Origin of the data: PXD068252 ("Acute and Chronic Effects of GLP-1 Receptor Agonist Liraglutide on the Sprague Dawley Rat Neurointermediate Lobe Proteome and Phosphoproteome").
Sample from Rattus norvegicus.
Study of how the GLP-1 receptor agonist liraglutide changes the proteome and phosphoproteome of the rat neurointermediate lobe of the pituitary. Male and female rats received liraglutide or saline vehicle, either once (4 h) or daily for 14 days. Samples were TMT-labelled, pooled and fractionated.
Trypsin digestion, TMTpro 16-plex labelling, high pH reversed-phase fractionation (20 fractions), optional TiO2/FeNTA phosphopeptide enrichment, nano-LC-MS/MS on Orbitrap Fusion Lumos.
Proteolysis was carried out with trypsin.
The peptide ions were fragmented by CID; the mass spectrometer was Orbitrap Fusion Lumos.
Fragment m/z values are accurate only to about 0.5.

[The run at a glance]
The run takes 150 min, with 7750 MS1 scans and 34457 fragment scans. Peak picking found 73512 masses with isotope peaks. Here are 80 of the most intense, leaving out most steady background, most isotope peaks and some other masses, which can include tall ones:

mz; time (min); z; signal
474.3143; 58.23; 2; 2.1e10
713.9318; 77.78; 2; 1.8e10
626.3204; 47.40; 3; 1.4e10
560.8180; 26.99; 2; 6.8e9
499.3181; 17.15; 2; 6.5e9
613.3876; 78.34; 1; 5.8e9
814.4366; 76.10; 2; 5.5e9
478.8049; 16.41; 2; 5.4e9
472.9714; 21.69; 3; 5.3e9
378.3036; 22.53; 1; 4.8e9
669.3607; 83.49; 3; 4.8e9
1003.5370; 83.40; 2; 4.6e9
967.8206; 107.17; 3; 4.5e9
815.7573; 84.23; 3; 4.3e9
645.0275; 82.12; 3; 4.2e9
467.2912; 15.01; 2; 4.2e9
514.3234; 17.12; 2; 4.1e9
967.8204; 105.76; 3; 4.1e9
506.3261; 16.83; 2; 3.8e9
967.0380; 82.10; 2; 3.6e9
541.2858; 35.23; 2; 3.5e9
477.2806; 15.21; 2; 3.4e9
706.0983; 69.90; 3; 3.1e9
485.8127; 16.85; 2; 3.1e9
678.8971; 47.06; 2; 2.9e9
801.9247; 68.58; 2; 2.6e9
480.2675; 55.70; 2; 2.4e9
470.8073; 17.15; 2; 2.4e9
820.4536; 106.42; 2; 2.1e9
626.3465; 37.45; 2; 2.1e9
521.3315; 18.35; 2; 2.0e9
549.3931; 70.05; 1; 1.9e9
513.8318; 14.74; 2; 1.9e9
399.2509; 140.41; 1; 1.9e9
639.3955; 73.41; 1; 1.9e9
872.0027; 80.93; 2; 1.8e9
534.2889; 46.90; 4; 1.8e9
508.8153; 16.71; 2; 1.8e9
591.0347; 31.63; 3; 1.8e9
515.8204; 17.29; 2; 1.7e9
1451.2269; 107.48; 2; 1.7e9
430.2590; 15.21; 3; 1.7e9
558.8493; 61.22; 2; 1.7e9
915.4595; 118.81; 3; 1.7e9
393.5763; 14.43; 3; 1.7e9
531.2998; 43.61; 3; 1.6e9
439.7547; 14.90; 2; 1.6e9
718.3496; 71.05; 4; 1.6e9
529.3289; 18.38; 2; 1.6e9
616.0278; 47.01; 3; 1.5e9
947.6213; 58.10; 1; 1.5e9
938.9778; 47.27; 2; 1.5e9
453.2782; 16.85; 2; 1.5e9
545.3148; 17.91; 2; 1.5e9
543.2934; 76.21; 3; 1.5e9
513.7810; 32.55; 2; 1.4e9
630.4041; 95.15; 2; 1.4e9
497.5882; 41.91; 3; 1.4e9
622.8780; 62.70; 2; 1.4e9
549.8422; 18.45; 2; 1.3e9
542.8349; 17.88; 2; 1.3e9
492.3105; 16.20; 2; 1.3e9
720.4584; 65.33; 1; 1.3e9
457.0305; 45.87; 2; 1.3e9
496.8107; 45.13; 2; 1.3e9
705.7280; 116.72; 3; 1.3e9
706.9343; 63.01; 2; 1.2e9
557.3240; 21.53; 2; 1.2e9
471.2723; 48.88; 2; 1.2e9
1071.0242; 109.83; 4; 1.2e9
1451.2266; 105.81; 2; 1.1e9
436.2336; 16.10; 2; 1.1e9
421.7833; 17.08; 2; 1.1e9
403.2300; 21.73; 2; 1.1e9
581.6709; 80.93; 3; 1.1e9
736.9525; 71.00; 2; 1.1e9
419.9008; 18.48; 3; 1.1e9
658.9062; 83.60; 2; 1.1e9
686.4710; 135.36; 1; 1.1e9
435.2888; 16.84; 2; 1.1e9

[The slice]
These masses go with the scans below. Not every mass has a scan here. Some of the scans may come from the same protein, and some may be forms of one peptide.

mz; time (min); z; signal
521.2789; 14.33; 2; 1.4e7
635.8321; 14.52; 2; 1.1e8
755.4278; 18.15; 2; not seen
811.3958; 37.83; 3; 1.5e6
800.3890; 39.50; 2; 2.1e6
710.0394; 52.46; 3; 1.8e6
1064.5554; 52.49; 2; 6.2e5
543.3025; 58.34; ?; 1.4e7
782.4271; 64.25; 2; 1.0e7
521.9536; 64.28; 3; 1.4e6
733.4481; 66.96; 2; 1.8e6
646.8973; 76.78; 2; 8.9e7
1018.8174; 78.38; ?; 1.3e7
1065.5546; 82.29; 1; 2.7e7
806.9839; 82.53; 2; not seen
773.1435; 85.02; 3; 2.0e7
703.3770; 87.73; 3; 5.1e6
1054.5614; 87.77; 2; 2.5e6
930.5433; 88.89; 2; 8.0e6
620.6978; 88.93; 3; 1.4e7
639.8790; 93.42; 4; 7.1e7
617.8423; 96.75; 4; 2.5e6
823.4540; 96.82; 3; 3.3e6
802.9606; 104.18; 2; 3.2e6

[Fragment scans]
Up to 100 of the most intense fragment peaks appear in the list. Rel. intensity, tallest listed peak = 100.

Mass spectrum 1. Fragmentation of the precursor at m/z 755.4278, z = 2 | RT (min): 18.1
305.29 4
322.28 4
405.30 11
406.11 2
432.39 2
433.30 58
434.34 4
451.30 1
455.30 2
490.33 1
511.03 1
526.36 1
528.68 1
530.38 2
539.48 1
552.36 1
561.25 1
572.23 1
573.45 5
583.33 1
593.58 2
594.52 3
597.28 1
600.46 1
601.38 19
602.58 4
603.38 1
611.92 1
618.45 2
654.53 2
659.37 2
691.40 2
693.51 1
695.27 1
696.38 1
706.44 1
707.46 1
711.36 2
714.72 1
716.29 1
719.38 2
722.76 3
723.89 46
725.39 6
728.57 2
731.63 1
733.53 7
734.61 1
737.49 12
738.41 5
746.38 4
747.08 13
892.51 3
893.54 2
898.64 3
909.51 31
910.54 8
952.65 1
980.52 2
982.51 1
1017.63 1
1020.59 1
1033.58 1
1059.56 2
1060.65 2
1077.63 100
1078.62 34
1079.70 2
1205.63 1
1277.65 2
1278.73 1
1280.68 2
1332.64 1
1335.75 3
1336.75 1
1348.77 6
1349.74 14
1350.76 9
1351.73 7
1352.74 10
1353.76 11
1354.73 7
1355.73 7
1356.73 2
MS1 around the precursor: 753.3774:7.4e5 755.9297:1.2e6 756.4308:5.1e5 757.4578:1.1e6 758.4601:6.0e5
Possible sequences:
#1 [+304.2071]-QPAPGHQTTLR	almost certain
Source protein: Complement C3 (C3, P01026)
Fragment ions: y5 618.45 | y8 909.51 | y9 980.52 | y10 1077.63 | b1 433.30 | b3 601.38 | b10 1335.75 | y10-NH3 1060.65 | a1 405.30 | a3 573.45 | b5-H2O or y6-H2O 737.49 | precursor-H2O(2+) 746.38 | b1 13C 434.34 | y8 13C 910.54 | y10 13C 1078.62 | b10 13C 1336.75

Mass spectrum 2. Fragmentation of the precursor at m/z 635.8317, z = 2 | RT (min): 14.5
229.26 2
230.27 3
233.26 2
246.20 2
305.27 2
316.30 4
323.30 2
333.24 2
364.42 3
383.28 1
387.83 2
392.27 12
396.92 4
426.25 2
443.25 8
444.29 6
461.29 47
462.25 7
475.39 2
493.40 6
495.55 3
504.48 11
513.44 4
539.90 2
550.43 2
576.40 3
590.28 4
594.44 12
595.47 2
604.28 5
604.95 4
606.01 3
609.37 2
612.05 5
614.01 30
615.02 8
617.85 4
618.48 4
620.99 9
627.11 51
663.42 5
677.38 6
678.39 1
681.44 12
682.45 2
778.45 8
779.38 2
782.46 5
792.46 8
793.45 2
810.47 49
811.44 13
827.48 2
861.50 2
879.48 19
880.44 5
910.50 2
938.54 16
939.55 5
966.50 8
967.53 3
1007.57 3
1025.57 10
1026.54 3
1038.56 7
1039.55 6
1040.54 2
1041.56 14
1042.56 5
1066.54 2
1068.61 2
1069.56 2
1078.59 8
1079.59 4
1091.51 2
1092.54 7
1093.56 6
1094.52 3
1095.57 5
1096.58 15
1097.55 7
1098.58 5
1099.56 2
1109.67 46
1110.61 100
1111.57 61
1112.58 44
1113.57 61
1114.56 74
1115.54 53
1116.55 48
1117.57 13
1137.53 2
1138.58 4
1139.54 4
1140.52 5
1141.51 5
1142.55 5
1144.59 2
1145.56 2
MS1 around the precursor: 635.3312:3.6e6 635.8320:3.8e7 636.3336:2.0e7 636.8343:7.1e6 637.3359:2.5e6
Possible sequences:
#1 [+304.2071]-STTSEQSAR	almost certain
Source protein: ATP synthase F(1) complex subunit gamma, mitochondrial (Atp5f1c, P35435)
Fragment ions: y2 246.20 | y3 333.24 | y4 461.29 | y5 590.28 | y6 677.38 | y7 778.45 | y8 879.48 | b1 392.27 | b2 493.40 | b3 594.44 | b4 681.44 | b5 810.47 | b6 938.54 | b7 1025.57 | b8 1096.58 | y3-NH3 316.30 | y4-H2O 443.25 | y8-H2O 861.50 | b2-H2O 475.39 | b3-H2O 576.40 | b4-H2O 663.42 | b5-H2O 792.46 | b7-H2O 1007.57 | b8-H2O 1078.59 | a5 782.46 | a8 1068.61 | precursor-H2O(2+) 627.11 | y4 13C 462.25 | b3 13C 595.47 | y6 13C 678.39 | b4 13C 682.45 | y7 13C 779.38 | b5-H2O 13C 793.45 | b5 13C 811.44 | y8 13C 880.44 | b6 13C 939.55 | b7 13C 1026.54 | b8 13C 1097.55

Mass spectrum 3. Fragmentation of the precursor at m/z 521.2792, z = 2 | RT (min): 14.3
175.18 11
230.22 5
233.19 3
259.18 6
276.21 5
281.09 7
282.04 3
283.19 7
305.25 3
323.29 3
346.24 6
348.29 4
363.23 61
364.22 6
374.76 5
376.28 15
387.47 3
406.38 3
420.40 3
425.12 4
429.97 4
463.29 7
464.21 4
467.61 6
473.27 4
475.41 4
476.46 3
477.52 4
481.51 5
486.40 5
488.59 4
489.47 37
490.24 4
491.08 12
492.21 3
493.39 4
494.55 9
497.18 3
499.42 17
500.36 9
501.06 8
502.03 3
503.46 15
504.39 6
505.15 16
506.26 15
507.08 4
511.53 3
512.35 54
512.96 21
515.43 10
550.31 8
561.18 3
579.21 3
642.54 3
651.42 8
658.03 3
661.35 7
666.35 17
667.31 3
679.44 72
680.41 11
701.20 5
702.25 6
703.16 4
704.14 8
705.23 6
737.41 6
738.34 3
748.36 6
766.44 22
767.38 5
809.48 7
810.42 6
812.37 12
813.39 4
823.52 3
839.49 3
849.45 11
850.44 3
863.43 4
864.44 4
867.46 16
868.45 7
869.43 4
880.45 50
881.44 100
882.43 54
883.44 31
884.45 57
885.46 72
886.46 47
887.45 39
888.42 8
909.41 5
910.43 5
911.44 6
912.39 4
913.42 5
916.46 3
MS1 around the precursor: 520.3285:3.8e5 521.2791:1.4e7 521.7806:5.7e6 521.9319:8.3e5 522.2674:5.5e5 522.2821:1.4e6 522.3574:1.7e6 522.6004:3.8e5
Possible sequences:
#1 [+304.2071]-ASSESTR	almost certain
Source protein: Transducin beta-like protein 2 (Tbl2, A6J0E6)
Fragment ions: y1 175.18 | y2 276.21 | y3 363.23 | y6 666.35 | b1 376.28 | b2 463.29 | b3 550.31 | b4 679.44 | b5 766.44 | b6 867.46 | y2-NH3 259.18 | y3-NH3 346.24 | b4-H2O 661.35 | b6-H2O 849.45 | a1 348.29 | precursor-H2O(2+) 512.35 | y3 13C 364.22 | y6 13C 667.31 | b4 13C 680.41 | b5 13C 767.38 | b6-H2O 13C 850.44 | b6 13C 868.45

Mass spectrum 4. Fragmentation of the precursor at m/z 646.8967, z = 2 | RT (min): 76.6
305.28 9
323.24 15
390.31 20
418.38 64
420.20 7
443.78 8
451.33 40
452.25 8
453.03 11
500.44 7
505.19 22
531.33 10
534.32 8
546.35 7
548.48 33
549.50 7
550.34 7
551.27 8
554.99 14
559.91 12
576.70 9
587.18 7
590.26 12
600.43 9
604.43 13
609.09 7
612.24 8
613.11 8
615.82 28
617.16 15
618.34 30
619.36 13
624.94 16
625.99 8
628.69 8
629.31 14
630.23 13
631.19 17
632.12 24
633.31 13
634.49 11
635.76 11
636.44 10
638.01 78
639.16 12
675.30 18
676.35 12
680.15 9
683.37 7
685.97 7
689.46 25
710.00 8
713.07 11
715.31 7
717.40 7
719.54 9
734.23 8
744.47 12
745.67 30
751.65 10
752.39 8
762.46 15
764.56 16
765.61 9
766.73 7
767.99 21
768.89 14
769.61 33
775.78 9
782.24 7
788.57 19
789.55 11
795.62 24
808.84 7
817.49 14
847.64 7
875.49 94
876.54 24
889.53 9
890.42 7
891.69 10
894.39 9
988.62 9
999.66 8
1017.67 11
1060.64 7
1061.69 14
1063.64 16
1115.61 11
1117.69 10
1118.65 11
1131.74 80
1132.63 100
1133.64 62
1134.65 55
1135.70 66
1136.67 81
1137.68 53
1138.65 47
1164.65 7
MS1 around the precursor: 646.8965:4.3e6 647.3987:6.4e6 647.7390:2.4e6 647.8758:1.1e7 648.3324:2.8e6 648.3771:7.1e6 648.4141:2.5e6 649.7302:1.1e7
Possible sequences:
#1 [+304.2071]-ISLAQSLTR	almost certain
Source protein: a variant or close relative of Complement C3 (C3, P01026)
Fragment ions: y5 604.43 | y6 675.30 | y7 788.57 | y8 875.49 | b1 418.38 | b2 505.19 | b3 618.34 | b4 689.46 | b5 817.49 | b7 1017.67 | b8 1118.65 | y5-NH3 587.18 | b3-H2O 600.43 | b7-H2O 999.66 | a1 390.31 | precursor-H2O(2+) 638.01 | b3 13C 619.36 | y7 13C 789.55 | y8 13C 876.54

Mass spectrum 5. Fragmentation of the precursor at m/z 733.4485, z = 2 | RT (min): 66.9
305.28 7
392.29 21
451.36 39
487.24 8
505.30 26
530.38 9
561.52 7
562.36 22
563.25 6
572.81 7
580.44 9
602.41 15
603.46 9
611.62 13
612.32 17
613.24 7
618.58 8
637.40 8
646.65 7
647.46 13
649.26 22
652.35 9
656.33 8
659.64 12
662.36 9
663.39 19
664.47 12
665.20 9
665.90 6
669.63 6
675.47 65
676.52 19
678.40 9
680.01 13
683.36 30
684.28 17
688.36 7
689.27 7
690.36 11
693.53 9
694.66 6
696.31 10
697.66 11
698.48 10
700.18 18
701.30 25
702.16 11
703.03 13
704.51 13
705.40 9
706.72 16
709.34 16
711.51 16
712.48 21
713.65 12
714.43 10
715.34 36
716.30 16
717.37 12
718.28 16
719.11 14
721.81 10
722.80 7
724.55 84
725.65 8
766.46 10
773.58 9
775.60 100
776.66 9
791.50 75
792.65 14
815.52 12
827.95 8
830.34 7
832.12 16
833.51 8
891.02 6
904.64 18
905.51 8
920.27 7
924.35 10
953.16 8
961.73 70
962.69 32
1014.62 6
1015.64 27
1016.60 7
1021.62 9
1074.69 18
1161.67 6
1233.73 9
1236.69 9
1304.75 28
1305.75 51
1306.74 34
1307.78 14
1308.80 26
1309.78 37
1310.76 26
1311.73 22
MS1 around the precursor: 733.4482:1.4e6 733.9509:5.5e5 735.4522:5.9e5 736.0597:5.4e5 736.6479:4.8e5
Possible sequences:
#1 [+304.2071]-SLGLGPGEK[+304.2071]	almost certain
Source protein: S1 RNA-binding domain-containing protein 1 (Srbd1, D4A9B0)
Fragment ions: y1 451.36 | y2 580.44 | y3 637.40 | y5 791.50 | y6 904.64 | y7 961.73 | y8 1074.69 | b1 392.29 | b2 505.30 | b3 562.36 | b4 675.47 | b8 1015.64 | a5 704.51 | precursor-H2O(2+) 724.55 | b3 13C 563.25 | b4 13C 676.52 | y5 13C 792.65 | y6 13C 905.51 | y7 13C 962.69 | b8 13C 1016.60

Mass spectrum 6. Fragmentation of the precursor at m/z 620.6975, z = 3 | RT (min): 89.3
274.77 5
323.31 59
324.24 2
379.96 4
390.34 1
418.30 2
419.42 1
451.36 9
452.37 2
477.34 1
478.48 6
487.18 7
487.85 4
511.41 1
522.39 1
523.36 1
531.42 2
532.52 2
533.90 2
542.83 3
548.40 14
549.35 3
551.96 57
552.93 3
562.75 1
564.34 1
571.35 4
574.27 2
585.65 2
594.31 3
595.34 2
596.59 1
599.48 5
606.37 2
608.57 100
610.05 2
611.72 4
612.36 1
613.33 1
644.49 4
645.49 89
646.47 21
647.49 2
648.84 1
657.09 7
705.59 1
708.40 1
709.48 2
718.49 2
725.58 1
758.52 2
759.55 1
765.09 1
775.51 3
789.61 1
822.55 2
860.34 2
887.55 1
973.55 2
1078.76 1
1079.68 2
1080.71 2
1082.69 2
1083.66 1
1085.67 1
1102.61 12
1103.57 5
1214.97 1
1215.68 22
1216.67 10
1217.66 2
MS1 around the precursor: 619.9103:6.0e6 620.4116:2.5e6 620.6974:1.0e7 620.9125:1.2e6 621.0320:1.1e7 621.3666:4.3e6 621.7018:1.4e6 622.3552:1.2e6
Possible sequences:
#1 [+304.2071]-YYQTIEIPPK[+304.2071]	almost certain
Source protein: Complement C3 (C3, P01026)
Fragment ions: y1 451.36 | y2 548.40 | y2(2+) 274.77 | y3 645.49 | y3(2+) 323.31 | y4 758.52 | y4(2+) 379.96 | b5 973.55 | b6 1102.61 | b7 1215.68 | b7(2+) 608.57 | b8(2+) 657.09 | y8-H2O(2+) 606.37 | b5-H2O(2+) 478.48 | b7-H2O(2+) 599.48 | y1 13C 452.37 | y2 13C 549.35 | y3 13C 646.47 | y4 13C 759.55 | b6 13C 1103.57 | b7 13C 1216.67

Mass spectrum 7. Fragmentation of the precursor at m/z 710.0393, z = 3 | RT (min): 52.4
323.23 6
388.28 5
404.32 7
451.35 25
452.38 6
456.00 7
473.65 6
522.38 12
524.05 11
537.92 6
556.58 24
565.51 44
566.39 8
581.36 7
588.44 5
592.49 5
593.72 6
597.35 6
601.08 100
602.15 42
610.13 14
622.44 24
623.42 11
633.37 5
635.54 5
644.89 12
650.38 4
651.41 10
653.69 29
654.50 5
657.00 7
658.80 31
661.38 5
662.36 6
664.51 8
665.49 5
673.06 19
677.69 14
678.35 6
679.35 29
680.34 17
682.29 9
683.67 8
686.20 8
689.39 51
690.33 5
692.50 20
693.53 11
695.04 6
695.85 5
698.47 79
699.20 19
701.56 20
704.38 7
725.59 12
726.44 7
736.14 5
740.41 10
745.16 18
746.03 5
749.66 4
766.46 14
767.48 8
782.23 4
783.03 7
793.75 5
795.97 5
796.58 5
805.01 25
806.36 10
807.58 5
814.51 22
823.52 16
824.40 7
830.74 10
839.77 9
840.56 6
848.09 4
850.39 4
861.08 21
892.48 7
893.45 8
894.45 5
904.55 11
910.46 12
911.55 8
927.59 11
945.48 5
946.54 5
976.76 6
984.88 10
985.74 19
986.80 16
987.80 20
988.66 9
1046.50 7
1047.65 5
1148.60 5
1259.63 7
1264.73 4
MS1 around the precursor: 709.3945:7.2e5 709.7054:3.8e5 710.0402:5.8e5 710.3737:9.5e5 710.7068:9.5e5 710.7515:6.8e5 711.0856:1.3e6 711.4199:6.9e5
Possible sequences:
#1 [+304.2071]-VPDEEATTASGSGGNK[+304.2071]	almost certain
Source protein: Leukosialin (Spn, P13838)
Fragment ions: y1 451.35 | y2 565.51 | y3 622.44 | y4 679.35 | y5 766.46 | y6 823.52 | y7 910.46 | y10(2+) 592.49 | y12(2+) 692.50 | y14(2+) 814.51 | b1 404.32 | b6 945.48 | b7 1046.50 | b9(2+) 610.13 | b10(2+) 653.69 | b11(2+) 682.29 | b12(2+) 725.59 | b15(2+) 839.77 | y7-H2O 892.48 | b6-H2O 927.59 | b9-H2O(2+) 601.08 | b11-H2O(2+) 673.06 | a3 588.44 | y1 13C 452.38 | y2 13C 566.39 | y3 13C 623.42 | y4 13C 680.34 | y5 13C 767.48 | y6 13C 824.40 | y7 13C 911.55 | b7 13C 1047.65

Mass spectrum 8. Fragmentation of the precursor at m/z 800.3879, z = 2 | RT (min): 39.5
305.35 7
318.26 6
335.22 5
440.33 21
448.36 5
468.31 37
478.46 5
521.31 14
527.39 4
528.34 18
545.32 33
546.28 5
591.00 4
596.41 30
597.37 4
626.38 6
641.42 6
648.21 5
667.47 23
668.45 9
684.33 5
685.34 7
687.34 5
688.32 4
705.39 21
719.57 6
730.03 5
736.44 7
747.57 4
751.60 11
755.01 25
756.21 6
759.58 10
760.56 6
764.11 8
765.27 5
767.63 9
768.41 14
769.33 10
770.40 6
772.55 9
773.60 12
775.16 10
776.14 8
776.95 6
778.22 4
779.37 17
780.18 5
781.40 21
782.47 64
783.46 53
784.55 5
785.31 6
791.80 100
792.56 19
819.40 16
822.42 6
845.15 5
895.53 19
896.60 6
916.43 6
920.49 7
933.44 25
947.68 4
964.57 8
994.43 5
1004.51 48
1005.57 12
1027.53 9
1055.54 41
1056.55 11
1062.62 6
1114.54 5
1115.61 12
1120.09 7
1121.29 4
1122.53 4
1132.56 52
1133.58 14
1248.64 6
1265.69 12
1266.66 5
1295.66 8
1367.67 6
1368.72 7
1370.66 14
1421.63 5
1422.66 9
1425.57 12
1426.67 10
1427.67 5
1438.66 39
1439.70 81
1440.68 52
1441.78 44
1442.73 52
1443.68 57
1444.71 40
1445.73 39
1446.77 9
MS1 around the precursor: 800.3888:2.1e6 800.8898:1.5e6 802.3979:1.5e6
Possible sequences:
#1 [+304.2071]-YQANNC[+57.0215]PIC[+57.0215]R	almost certain
Source protein: E3 ubiquitin-protein ligase MGRN1 (Mgrn1, Q5XIQ4) (or a close relative)
Fragment ions: y2 335.22 | y3 448.36 | y4 545.32 | y5 705.39 | y6 819.40 | y7 933.44 | y8 1004.51 | y9 1132.56 | b1 468.31 | b2 596.41 | b3 667.47 | b4 781.40 | b5 895.53 | b6 1055.54 | b8 1265.69 | b9 1425.57 | y2-NH3 318.26 | y4-H2O 527.39 | y4-NH3 528.34 | y5-H2O 687.34 | y7-NH3 916.43 | y9-H2O 1114.54 | y9-NH3 1115.61 | b8-NH3 1248.64 | a1 440.33 | a6 1027.53 | precursor-H2O(2+) 791.80 | y4 13C 546.28 | b2 13C 597.37 | b3 13C 668.45 | b5 13C 896.60 | y8 13C 1005.57 | b6 13C 1056.55 | y9 13C 1133.58 | b8 13C 1266.66 | b9 13C 1426.67

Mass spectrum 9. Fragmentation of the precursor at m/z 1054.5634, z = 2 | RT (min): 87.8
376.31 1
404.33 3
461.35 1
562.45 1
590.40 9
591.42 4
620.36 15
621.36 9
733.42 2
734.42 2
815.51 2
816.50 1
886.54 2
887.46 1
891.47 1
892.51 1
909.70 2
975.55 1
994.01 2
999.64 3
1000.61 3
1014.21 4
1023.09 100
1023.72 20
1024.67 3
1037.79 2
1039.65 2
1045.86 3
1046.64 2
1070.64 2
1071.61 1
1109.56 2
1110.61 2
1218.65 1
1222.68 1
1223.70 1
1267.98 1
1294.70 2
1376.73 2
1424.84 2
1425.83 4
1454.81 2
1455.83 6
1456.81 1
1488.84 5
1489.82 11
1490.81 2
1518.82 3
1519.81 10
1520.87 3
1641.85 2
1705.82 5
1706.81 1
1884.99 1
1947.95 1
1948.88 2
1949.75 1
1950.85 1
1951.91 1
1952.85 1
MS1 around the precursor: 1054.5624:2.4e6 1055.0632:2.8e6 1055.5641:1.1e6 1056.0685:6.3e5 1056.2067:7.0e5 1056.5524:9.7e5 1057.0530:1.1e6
Possible sequences:
#1 [+304.2071]-VGEPQALAM[+15.9949]SAIPGAGYR	highly likely
Source protein: Alpha-1-macroglobulin (A1m, Q63041)
Fragment ions: y6 620.36 | y7 733.42 | y15 1518.82 | b1 404.33 | b2 461.35 | b3 590.40 | b5 815.51 | b6 886.54 | b7 999.64 | b12 1488.84 | b3 13C 591.42 | b5 13C 816.50

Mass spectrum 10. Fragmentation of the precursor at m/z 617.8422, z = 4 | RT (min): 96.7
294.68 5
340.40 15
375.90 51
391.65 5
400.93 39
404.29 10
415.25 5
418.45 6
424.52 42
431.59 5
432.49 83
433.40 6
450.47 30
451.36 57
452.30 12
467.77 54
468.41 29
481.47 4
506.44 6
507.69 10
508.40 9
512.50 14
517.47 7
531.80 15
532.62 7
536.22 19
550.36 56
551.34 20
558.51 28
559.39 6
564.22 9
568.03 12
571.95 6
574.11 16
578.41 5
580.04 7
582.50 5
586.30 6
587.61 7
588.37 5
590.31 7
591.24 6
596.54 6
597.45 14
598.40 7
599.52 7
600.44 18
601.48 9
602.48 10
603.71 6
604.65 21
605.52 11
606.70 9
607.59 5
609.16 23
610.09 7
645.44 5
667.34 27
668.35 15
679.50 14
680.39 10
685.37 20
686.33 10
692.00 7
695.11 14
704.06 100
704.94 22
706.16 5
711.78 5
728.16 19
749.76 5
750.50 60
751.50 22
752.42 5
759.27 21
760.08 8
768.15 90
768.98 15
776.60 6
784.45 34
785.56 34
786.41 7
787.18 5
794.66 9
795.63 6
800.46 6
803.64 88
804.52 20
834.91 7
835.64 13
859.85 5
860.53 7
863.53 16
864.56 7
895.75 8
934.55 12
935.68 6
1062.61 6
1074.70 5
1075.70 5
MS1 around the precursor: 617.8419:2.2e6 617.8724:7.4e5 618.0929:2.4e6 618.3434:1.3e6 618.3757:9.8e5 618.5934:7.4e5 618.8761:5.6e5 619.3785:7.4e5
Possible sequences:
#1 [+304.2071]-VFQALAQYQTDVPDHK[+304.2071]	almost certain
Source protein: a variant or close relative of Complement C3 (C3, P01026)
Fragment ions: y1 451.36 | y4 800.46 | y4(2+) 400.93 | y5(2+) 450.47 | y7(2+) 558.51 | y9(2+) 704.06 | y10(2+) 768.15 | y10(3+) 512.50 | y11(2+) 803.64 | y11(3+) 536.22 | y13(2+) 895.75 | b1 404.29 | b3 679.50 | b4 750.50 | b5 863.53 | b5(2+) 432.49 | b6 934.55 | b7 1062.61 | b10(2+) 728.16 | y3-H2O 685.37 | y1 13C 452.30 | y3-H2O 13C 686.33 | b4 13C 751.50 | b5 13C 864.56 | b6 13C 935.68

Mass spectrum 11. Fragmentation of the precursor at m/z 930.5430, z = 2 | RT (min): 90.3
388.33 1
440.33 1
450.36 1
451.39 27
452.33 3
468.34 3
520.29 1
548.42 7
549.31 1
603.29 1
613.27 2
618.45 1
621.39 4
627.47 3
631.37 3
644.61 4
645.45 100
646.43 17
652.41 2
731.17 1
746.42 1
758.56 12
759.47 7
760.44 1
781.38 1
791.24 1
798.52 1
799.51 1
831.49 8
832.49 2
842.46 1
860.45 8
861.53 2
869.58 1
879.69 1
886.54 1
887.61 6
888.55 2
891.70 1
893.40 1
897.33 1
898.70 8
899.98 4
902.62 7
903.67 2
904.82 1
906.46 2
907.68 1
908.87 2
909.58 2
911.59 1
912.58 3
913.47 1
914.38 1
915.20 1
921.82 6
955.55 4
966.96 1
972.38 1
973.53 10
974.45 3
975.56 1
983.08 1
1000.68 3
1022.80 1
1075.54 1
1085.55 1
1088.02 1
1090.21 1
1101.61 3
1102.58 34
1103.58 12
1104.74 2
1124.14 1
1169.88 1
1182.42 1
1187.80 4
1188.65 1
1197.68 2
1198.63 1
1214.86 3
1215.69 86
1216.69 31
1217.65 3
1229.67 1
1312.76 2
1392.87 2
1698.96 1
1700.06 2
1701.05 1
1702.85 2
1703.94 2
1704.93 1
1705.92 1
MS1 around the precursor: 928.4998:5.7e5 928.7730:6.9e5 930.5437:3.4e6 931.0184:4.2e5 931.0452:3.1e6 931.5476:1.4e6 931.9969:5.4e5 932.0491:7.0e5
The same neutral mass as scan 6, in a different charge state. The peaks in common include scan 6's b5, b6, b7, y1, y2, y3 and y4.
Possible sequences:
#1 [+304.2071]-YYQTIEIPPK[+304.2071]	almost certain
Source protein: Complement C3 (C3, P01026)
Fragment ions: y1 451.39 | y2 548.42 | y3 645.45 | y4 758.56 | y5 887.61 | y6 1000.68 | y7 1101.61 | b1 468.34 | b2 631.37 | b3 759.47 | b4 860.45 | b5 973.53 | b6 1102.58 | b7 1215.69 | y3-H2O 627.47 | b5-H2O 955.55 | b7-H2O 1197.68 | a7 1187.80 | precursor-H2O(2+) 921.82 | y1 13C 452.33 | y2 13C 549.31 | y3 13C 646.43 | b3 13C 760.44 | b4 13C 861.53 | y5 13C 888.55 | b5 13C 974.45 | b6 13C 1103.58 | b7 13C 1216.69

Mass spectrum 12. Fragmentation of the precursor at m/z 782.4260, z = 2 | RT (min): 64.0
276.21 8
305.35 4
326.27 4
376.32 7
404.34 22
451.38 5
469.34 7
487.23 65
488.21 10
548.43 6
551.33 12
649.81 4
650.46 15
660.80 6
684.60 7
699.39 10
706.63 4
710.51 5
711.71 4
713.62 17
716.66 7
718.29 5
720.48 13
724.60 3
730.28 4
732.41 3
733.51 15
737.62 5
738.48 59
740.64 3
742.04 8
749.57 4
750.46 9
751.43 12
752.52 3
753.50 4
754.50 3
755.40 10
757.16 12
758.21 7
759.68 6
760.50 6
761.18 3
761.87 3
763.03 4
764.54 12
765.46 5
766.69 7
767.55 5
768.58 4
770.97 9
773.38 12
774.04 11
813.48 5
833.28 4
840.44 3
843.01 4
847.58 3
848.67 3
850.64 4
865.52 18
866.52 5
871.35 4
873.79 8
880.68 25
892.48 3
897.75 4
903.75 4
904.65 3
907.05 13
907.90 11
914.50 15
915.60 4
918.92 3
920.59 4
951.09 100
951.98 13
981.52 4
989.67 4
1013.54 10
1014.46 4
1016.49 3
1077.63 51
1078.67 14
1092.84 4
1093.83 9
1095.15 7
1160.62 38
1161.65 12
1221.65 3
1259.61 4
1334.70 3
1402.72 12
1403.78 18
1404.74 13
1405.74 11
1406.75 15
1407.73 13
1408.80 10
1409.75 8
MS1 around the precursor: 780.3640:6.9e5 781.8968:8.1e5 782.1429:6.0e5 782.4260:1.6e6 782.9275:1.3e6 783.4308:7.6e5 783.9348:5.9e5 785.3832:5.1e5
Possible sequences:
#1 [+304.2071]-VFVTNPDGSPAR	almost certain
Source protein: Complement C3 (C3, P01026)
Fragment ions: y5 487.23 | y7 699.39 | y8 813.48 | y9 914.50 | y10 1013.54 | y11 1160.62 | b1 404.34 | b2 551.33 | b3 650.46 | b4 751.43 | b5 865.52 | b7 1077.63 | b9 1221.65 | y3-NH3 326.27 | y5-H2O 469.34 | b4-H2O 733.51 | b5-H2O 847.58 | a1 376.32 | precursor-H2O(2+) 773.38 | y5 13C 488.21 | b4 13C 752.52 | b5 13C 866.52 | y9 13C 915.60 | y10 13C 1014.46 | b7 13C 1078.67 | y11 13C 1161.65

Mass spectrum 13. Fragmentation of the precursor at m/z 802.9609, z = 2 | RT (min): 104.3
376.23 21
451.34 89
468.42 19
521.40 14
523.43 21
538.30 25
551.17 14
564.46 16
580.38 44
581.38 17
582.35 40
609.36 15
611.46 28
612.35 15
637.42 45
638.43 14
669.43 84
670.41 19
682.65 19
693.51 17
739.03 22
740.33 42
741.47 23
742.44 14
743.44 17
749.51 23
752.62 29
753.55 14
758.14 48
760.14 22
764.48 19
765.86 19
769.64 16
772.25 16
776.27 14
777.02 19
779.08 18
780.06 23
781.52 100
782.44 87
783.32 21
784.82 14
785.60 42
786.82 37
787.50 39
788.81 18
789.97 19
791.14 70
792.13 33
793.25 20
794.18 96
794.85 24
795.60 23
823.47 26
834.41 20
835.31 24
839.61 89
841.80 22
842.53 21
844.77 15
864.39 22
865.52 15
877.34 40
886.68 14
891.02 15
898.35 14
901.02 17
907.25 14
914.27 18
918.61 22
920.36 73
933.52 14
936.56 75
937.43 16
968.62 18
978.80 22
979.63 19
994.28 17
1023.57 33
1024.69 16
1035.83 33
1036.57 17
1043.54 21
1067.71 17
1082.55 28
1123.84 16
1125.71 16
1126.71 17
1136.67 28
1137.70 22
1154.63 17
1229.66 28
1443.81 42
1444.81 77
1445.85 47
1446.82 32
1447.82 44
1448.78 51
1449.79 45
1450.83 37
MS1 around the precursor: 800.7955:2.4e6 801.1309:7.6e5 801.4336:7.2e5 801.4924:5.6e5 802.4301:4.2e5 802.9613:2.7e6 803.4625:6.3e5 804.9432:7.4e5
Possible sequences:
#1 [+304.2071]-AFNWLSMK[+304.2071]	almost certain
Source protein: Alpha-1-macroglobulin (A1m, Q63041)
Fragment ions: y1 451.34 | y2 582.35 | y3 669.43 | y5 968.62 | y6 1082.55 | y7 1229.66 | b1 376.23 | b2 523.43 | b3 637.42 | b4 823.47 | b5 936.56 | b6 1023.57 | b7 1154.63 | y4-H2O 764.48 | b5-H2O 918.61 | b7-H2O 1136.67 | a3 609.36 | precursor-H2O(2+) 794.18 | b3 13C 638.43 | y3 13C 670.41 | b5 13C 937.43 | b6 13C 1024.69 | b7-H2O 13C 1137.70

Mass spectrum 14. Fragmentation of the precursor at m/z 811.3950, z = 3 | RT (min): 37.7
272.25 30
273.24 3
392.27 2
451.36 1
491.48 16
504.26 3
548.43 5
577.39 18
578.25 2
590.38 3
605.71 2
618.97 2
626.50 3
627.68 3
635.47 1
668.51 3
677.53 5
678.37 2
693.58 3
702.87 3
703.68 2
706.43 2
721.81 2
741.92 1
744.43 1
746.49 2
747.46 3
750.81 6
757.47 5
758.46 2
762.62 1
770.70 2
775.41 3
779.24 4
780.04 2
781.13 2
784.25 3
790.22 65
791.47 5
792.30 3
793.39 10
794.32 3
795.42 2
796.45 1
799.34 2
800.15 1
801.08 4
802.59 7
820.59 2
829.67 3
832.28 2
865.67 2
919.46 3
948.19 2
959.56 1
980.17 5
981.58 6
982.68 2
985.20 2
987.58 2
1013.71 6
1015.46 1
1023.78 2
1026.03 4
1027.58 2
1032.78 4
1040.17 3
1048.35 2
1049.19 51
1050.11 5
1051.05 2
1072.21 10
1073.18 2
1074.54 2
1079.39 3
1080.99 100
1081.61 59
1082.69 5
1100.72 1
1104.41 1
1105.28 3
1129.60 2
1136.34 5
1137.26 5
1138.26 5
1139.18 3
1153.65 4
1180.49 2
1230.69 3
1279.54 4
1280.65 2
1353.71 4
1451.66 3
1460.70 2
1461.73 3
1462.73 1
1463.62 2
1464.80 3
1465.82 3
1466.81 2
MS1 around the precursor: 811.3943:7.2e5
Possible sequences:
#1 [+304.2071]-K[+304.2071]EDGDTVC[+57.0215]SGPGM[+15.9949]SDPR	almost certain
Source protein: CLIP-associating protein 2 (Clasp2, Q99JD4)
Fragment ions: y2 272.25 | y7 775.41 | y8 832.28 | y9 919.46 | y10 1079.39 | y12 1279.54 | y14 1451.66 | b3 981.58 | b3(2+) 491.48 | b5 1153.65 | b5(2+) 577.39 | b7 1353.71 | b9(2+) 801.08 | b10(2+) 829.67 | b13(2+) 980.17 | b15(2+) 1080.99 | b15-H2O(2+) 1072.21 | b3 13C 982.68 | y12 13C 1280.65

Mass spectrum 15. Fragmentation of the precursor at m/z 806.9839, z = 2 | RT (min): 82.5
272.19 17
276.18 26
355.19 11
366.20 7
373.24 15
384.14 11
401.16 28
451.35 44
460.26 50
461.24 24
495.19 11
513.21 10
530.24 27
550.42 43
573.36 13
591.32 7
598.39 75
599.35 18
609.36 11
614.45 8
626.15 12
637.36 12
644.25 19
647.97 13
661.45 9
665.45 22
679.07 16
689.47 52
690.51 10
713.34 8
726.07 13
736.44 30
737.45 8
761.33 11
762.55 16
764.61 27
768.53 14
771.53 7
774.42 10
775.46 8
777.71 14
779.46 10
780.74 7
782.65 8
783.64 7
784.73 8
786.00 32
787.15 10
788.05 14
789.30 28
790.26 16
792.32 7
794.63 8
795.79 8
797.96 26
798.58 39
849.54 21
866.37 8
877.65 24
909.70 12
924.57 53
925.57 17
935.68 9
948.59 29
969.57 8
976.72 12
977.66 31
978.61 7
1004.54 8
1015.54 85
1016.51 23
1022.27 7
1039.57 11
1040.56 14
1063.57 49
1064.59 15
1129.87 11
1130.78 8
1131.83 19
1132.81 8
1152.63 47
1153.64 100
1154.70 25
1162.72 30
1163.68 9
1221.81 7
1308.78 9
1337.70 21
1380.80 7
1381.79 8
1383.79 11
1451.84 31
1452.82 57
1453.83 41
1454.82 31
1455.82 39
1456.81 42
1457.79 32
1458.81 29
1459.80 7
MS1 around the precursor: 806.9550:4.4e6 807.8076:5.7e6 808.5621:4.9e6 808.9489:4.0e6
Possible sequences:
#1 [+304.2071]-SNMVIVDVK[+304.2071]	almost certain
Source protein: Alpha-1-macroglobulin (A1m, Q63041)
Fragment ions: y1 451.35 | y2 550.42 | y3 665.45 | y4 764.61 | y5 877.65 | y6 976.72 | y8 1221.81 | b3 637.36 | b4 736.44 | b5 849.54 | b6 948.59 | b7 1063.57 | b8 1162.72 | a3 609.36 | precursor-H2O(2+) 797.96 | b4 13C 737.45 | b7 13C 1064.59 | b8 13C 1163.68

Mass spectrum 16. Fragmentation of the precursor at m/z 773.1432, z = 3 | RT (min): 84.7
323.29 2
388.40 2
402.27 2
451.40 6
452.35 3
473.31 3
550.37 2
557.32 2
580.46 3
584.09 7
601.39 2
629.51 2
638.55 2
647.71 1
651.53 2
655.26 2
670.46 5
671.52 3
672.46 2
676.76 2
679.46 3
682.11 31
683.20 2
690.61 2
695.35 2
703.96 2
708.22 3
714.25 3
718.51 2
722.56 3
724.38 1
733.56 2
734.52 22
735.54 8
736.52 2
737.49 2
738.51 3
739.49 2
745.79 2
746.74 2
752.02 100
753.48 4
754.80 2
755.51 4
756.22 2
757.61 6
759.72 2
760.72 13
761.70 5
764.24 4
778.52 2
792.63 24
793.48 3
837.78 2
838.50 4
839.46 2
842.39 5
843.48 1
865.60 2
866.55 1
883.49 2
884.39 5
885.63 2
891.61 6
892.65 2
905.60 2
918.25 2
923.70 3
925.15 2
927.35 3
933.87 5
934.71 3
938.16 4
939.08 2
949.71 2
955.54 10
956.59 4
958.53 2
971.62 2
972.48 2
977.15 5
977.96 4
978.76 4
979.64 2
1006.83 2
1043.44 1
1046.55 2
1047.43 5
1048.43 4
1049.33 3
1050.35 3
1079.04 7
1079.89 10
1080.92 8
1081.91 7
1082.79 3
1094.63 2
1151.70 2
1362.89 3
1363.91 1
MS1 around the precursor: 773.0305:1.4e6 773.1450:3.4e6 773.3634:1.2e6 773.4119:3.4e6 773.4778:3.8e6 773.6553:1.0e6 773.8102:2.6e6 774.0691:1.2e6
Possible sequences:
#1 [+304.2071]-M[+15.9949]VSGFIPVK[+304.2071]PSVK[+304.2071]	almost certain
Source protein: Alpha-1-macroglobulin (A1m, Q63041)
Fragment ions: y1 451.40 | y4 734.52 | y7 1362.89 | y7(2+) 682.11 | y8(2+) 738.51 | b4 695.35 | b5 842.39 | b6 955.54 | b8 1151.70 | b9(2+) 792.63 | y4 13C 735.54 | b5 13C 843.48 | b6 13C 956.59 | y7 13C 1363.91

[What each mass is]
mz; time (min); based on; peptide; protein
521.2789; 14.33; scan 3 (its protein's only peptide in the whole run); [+304.2071]-ASSESTR; Tbl2 (rests on one peptide)
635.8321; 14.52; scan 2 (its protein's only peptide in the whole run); [+304.2071]-STTSEQSAR; Atp5f1c (rests on one peptide)
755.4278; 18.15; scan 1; [+304.2071]-QPAPGHQTTLR; C3
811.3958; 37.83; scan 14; [+304.2071]-K[+304.2071]EDGDTVC[+57.0215]SGPGM[+15.9949]SDPR; Clasp2
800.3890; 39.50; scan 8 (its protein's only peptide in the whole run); [+304.2071]-YQANNC[+57.0215]PIC[+57.0215]R; Mgrn1 (or a close relative) (rests on one peptide)
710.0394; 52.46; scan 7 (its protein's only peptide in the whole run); [+304.2071]-VPDEEATTASGSGGNK[+304.2071]; Spn (rests on one peptide)
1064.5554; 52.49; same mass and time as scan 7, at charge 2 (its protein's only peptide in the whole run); [+304.2071]-VPDEEATTASGSGGNK[+304.2071]; Spn (rests on one peptide)
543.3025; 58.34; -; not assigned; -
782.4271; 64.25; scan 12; [+304.2071]-VFVTNPDGSPAR; C3
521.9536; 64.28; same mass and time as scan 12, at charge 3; [+304.2071]-VFVTNPDGSPAR; C3
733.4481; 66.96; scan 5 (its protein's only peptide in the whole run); [+304.2071]-SLGLGPGEK[+304.2071]; Srbd1 (rests on one peptide)
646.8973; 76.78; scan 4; [+304.2071]-ISLAQSLTR; a variant or close relative of C3
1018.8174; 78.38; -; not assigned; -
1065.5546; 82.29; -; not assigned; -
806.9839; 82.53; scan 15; [+304.2071]-SNMVIVDVK[+304.2071]; A1m
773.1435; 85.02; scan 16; [+304.2071]-M[+15.9949]VSGFIPVK[+304.2071]PSVK[+304.2071]; A1m
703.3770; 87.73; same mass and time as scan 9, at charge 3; [+304.2071]-VGEPQALAM[+15.9949]SAIPGAGYR; A1m
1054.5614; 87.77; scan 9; [+304.2071]-VGEPQALAM[+15.9949]SAIPGAGYR; A1m
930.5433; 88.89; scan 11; [+304.2071]-YYQTIEIPPK[+304.2071]; C3
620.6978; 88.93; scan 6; [+304.2071]-YYQTIEIPPK[+304.2071]; C3
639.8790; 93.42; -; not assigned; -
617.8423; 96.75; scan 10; [+304.2071]-VFQALAQYQTDVPDHK[+304.2071]; a variant or close relative of C3
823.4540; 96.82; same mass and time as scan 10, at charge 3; [+304.2071]-VFQALAQYQTDVPDHK[+304.2071]; a variant or close relative of C3
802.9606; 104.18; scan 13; [+304.2071]-AFNWLSMK[+304.2071]; A1m

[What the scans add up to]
- Scans 1, 4, 6, 10, 11 and 12: 5 peptides of Complement C3 (C3, P01026) or of its close relatives.
- Scans 9, 13, 15 and 16: 4 peptides of Alpha-1-macroglobulin (A1m, Q63041). These scans cover residues 701-718, 1081-1088 and 1400-1421 of its 1500 residues.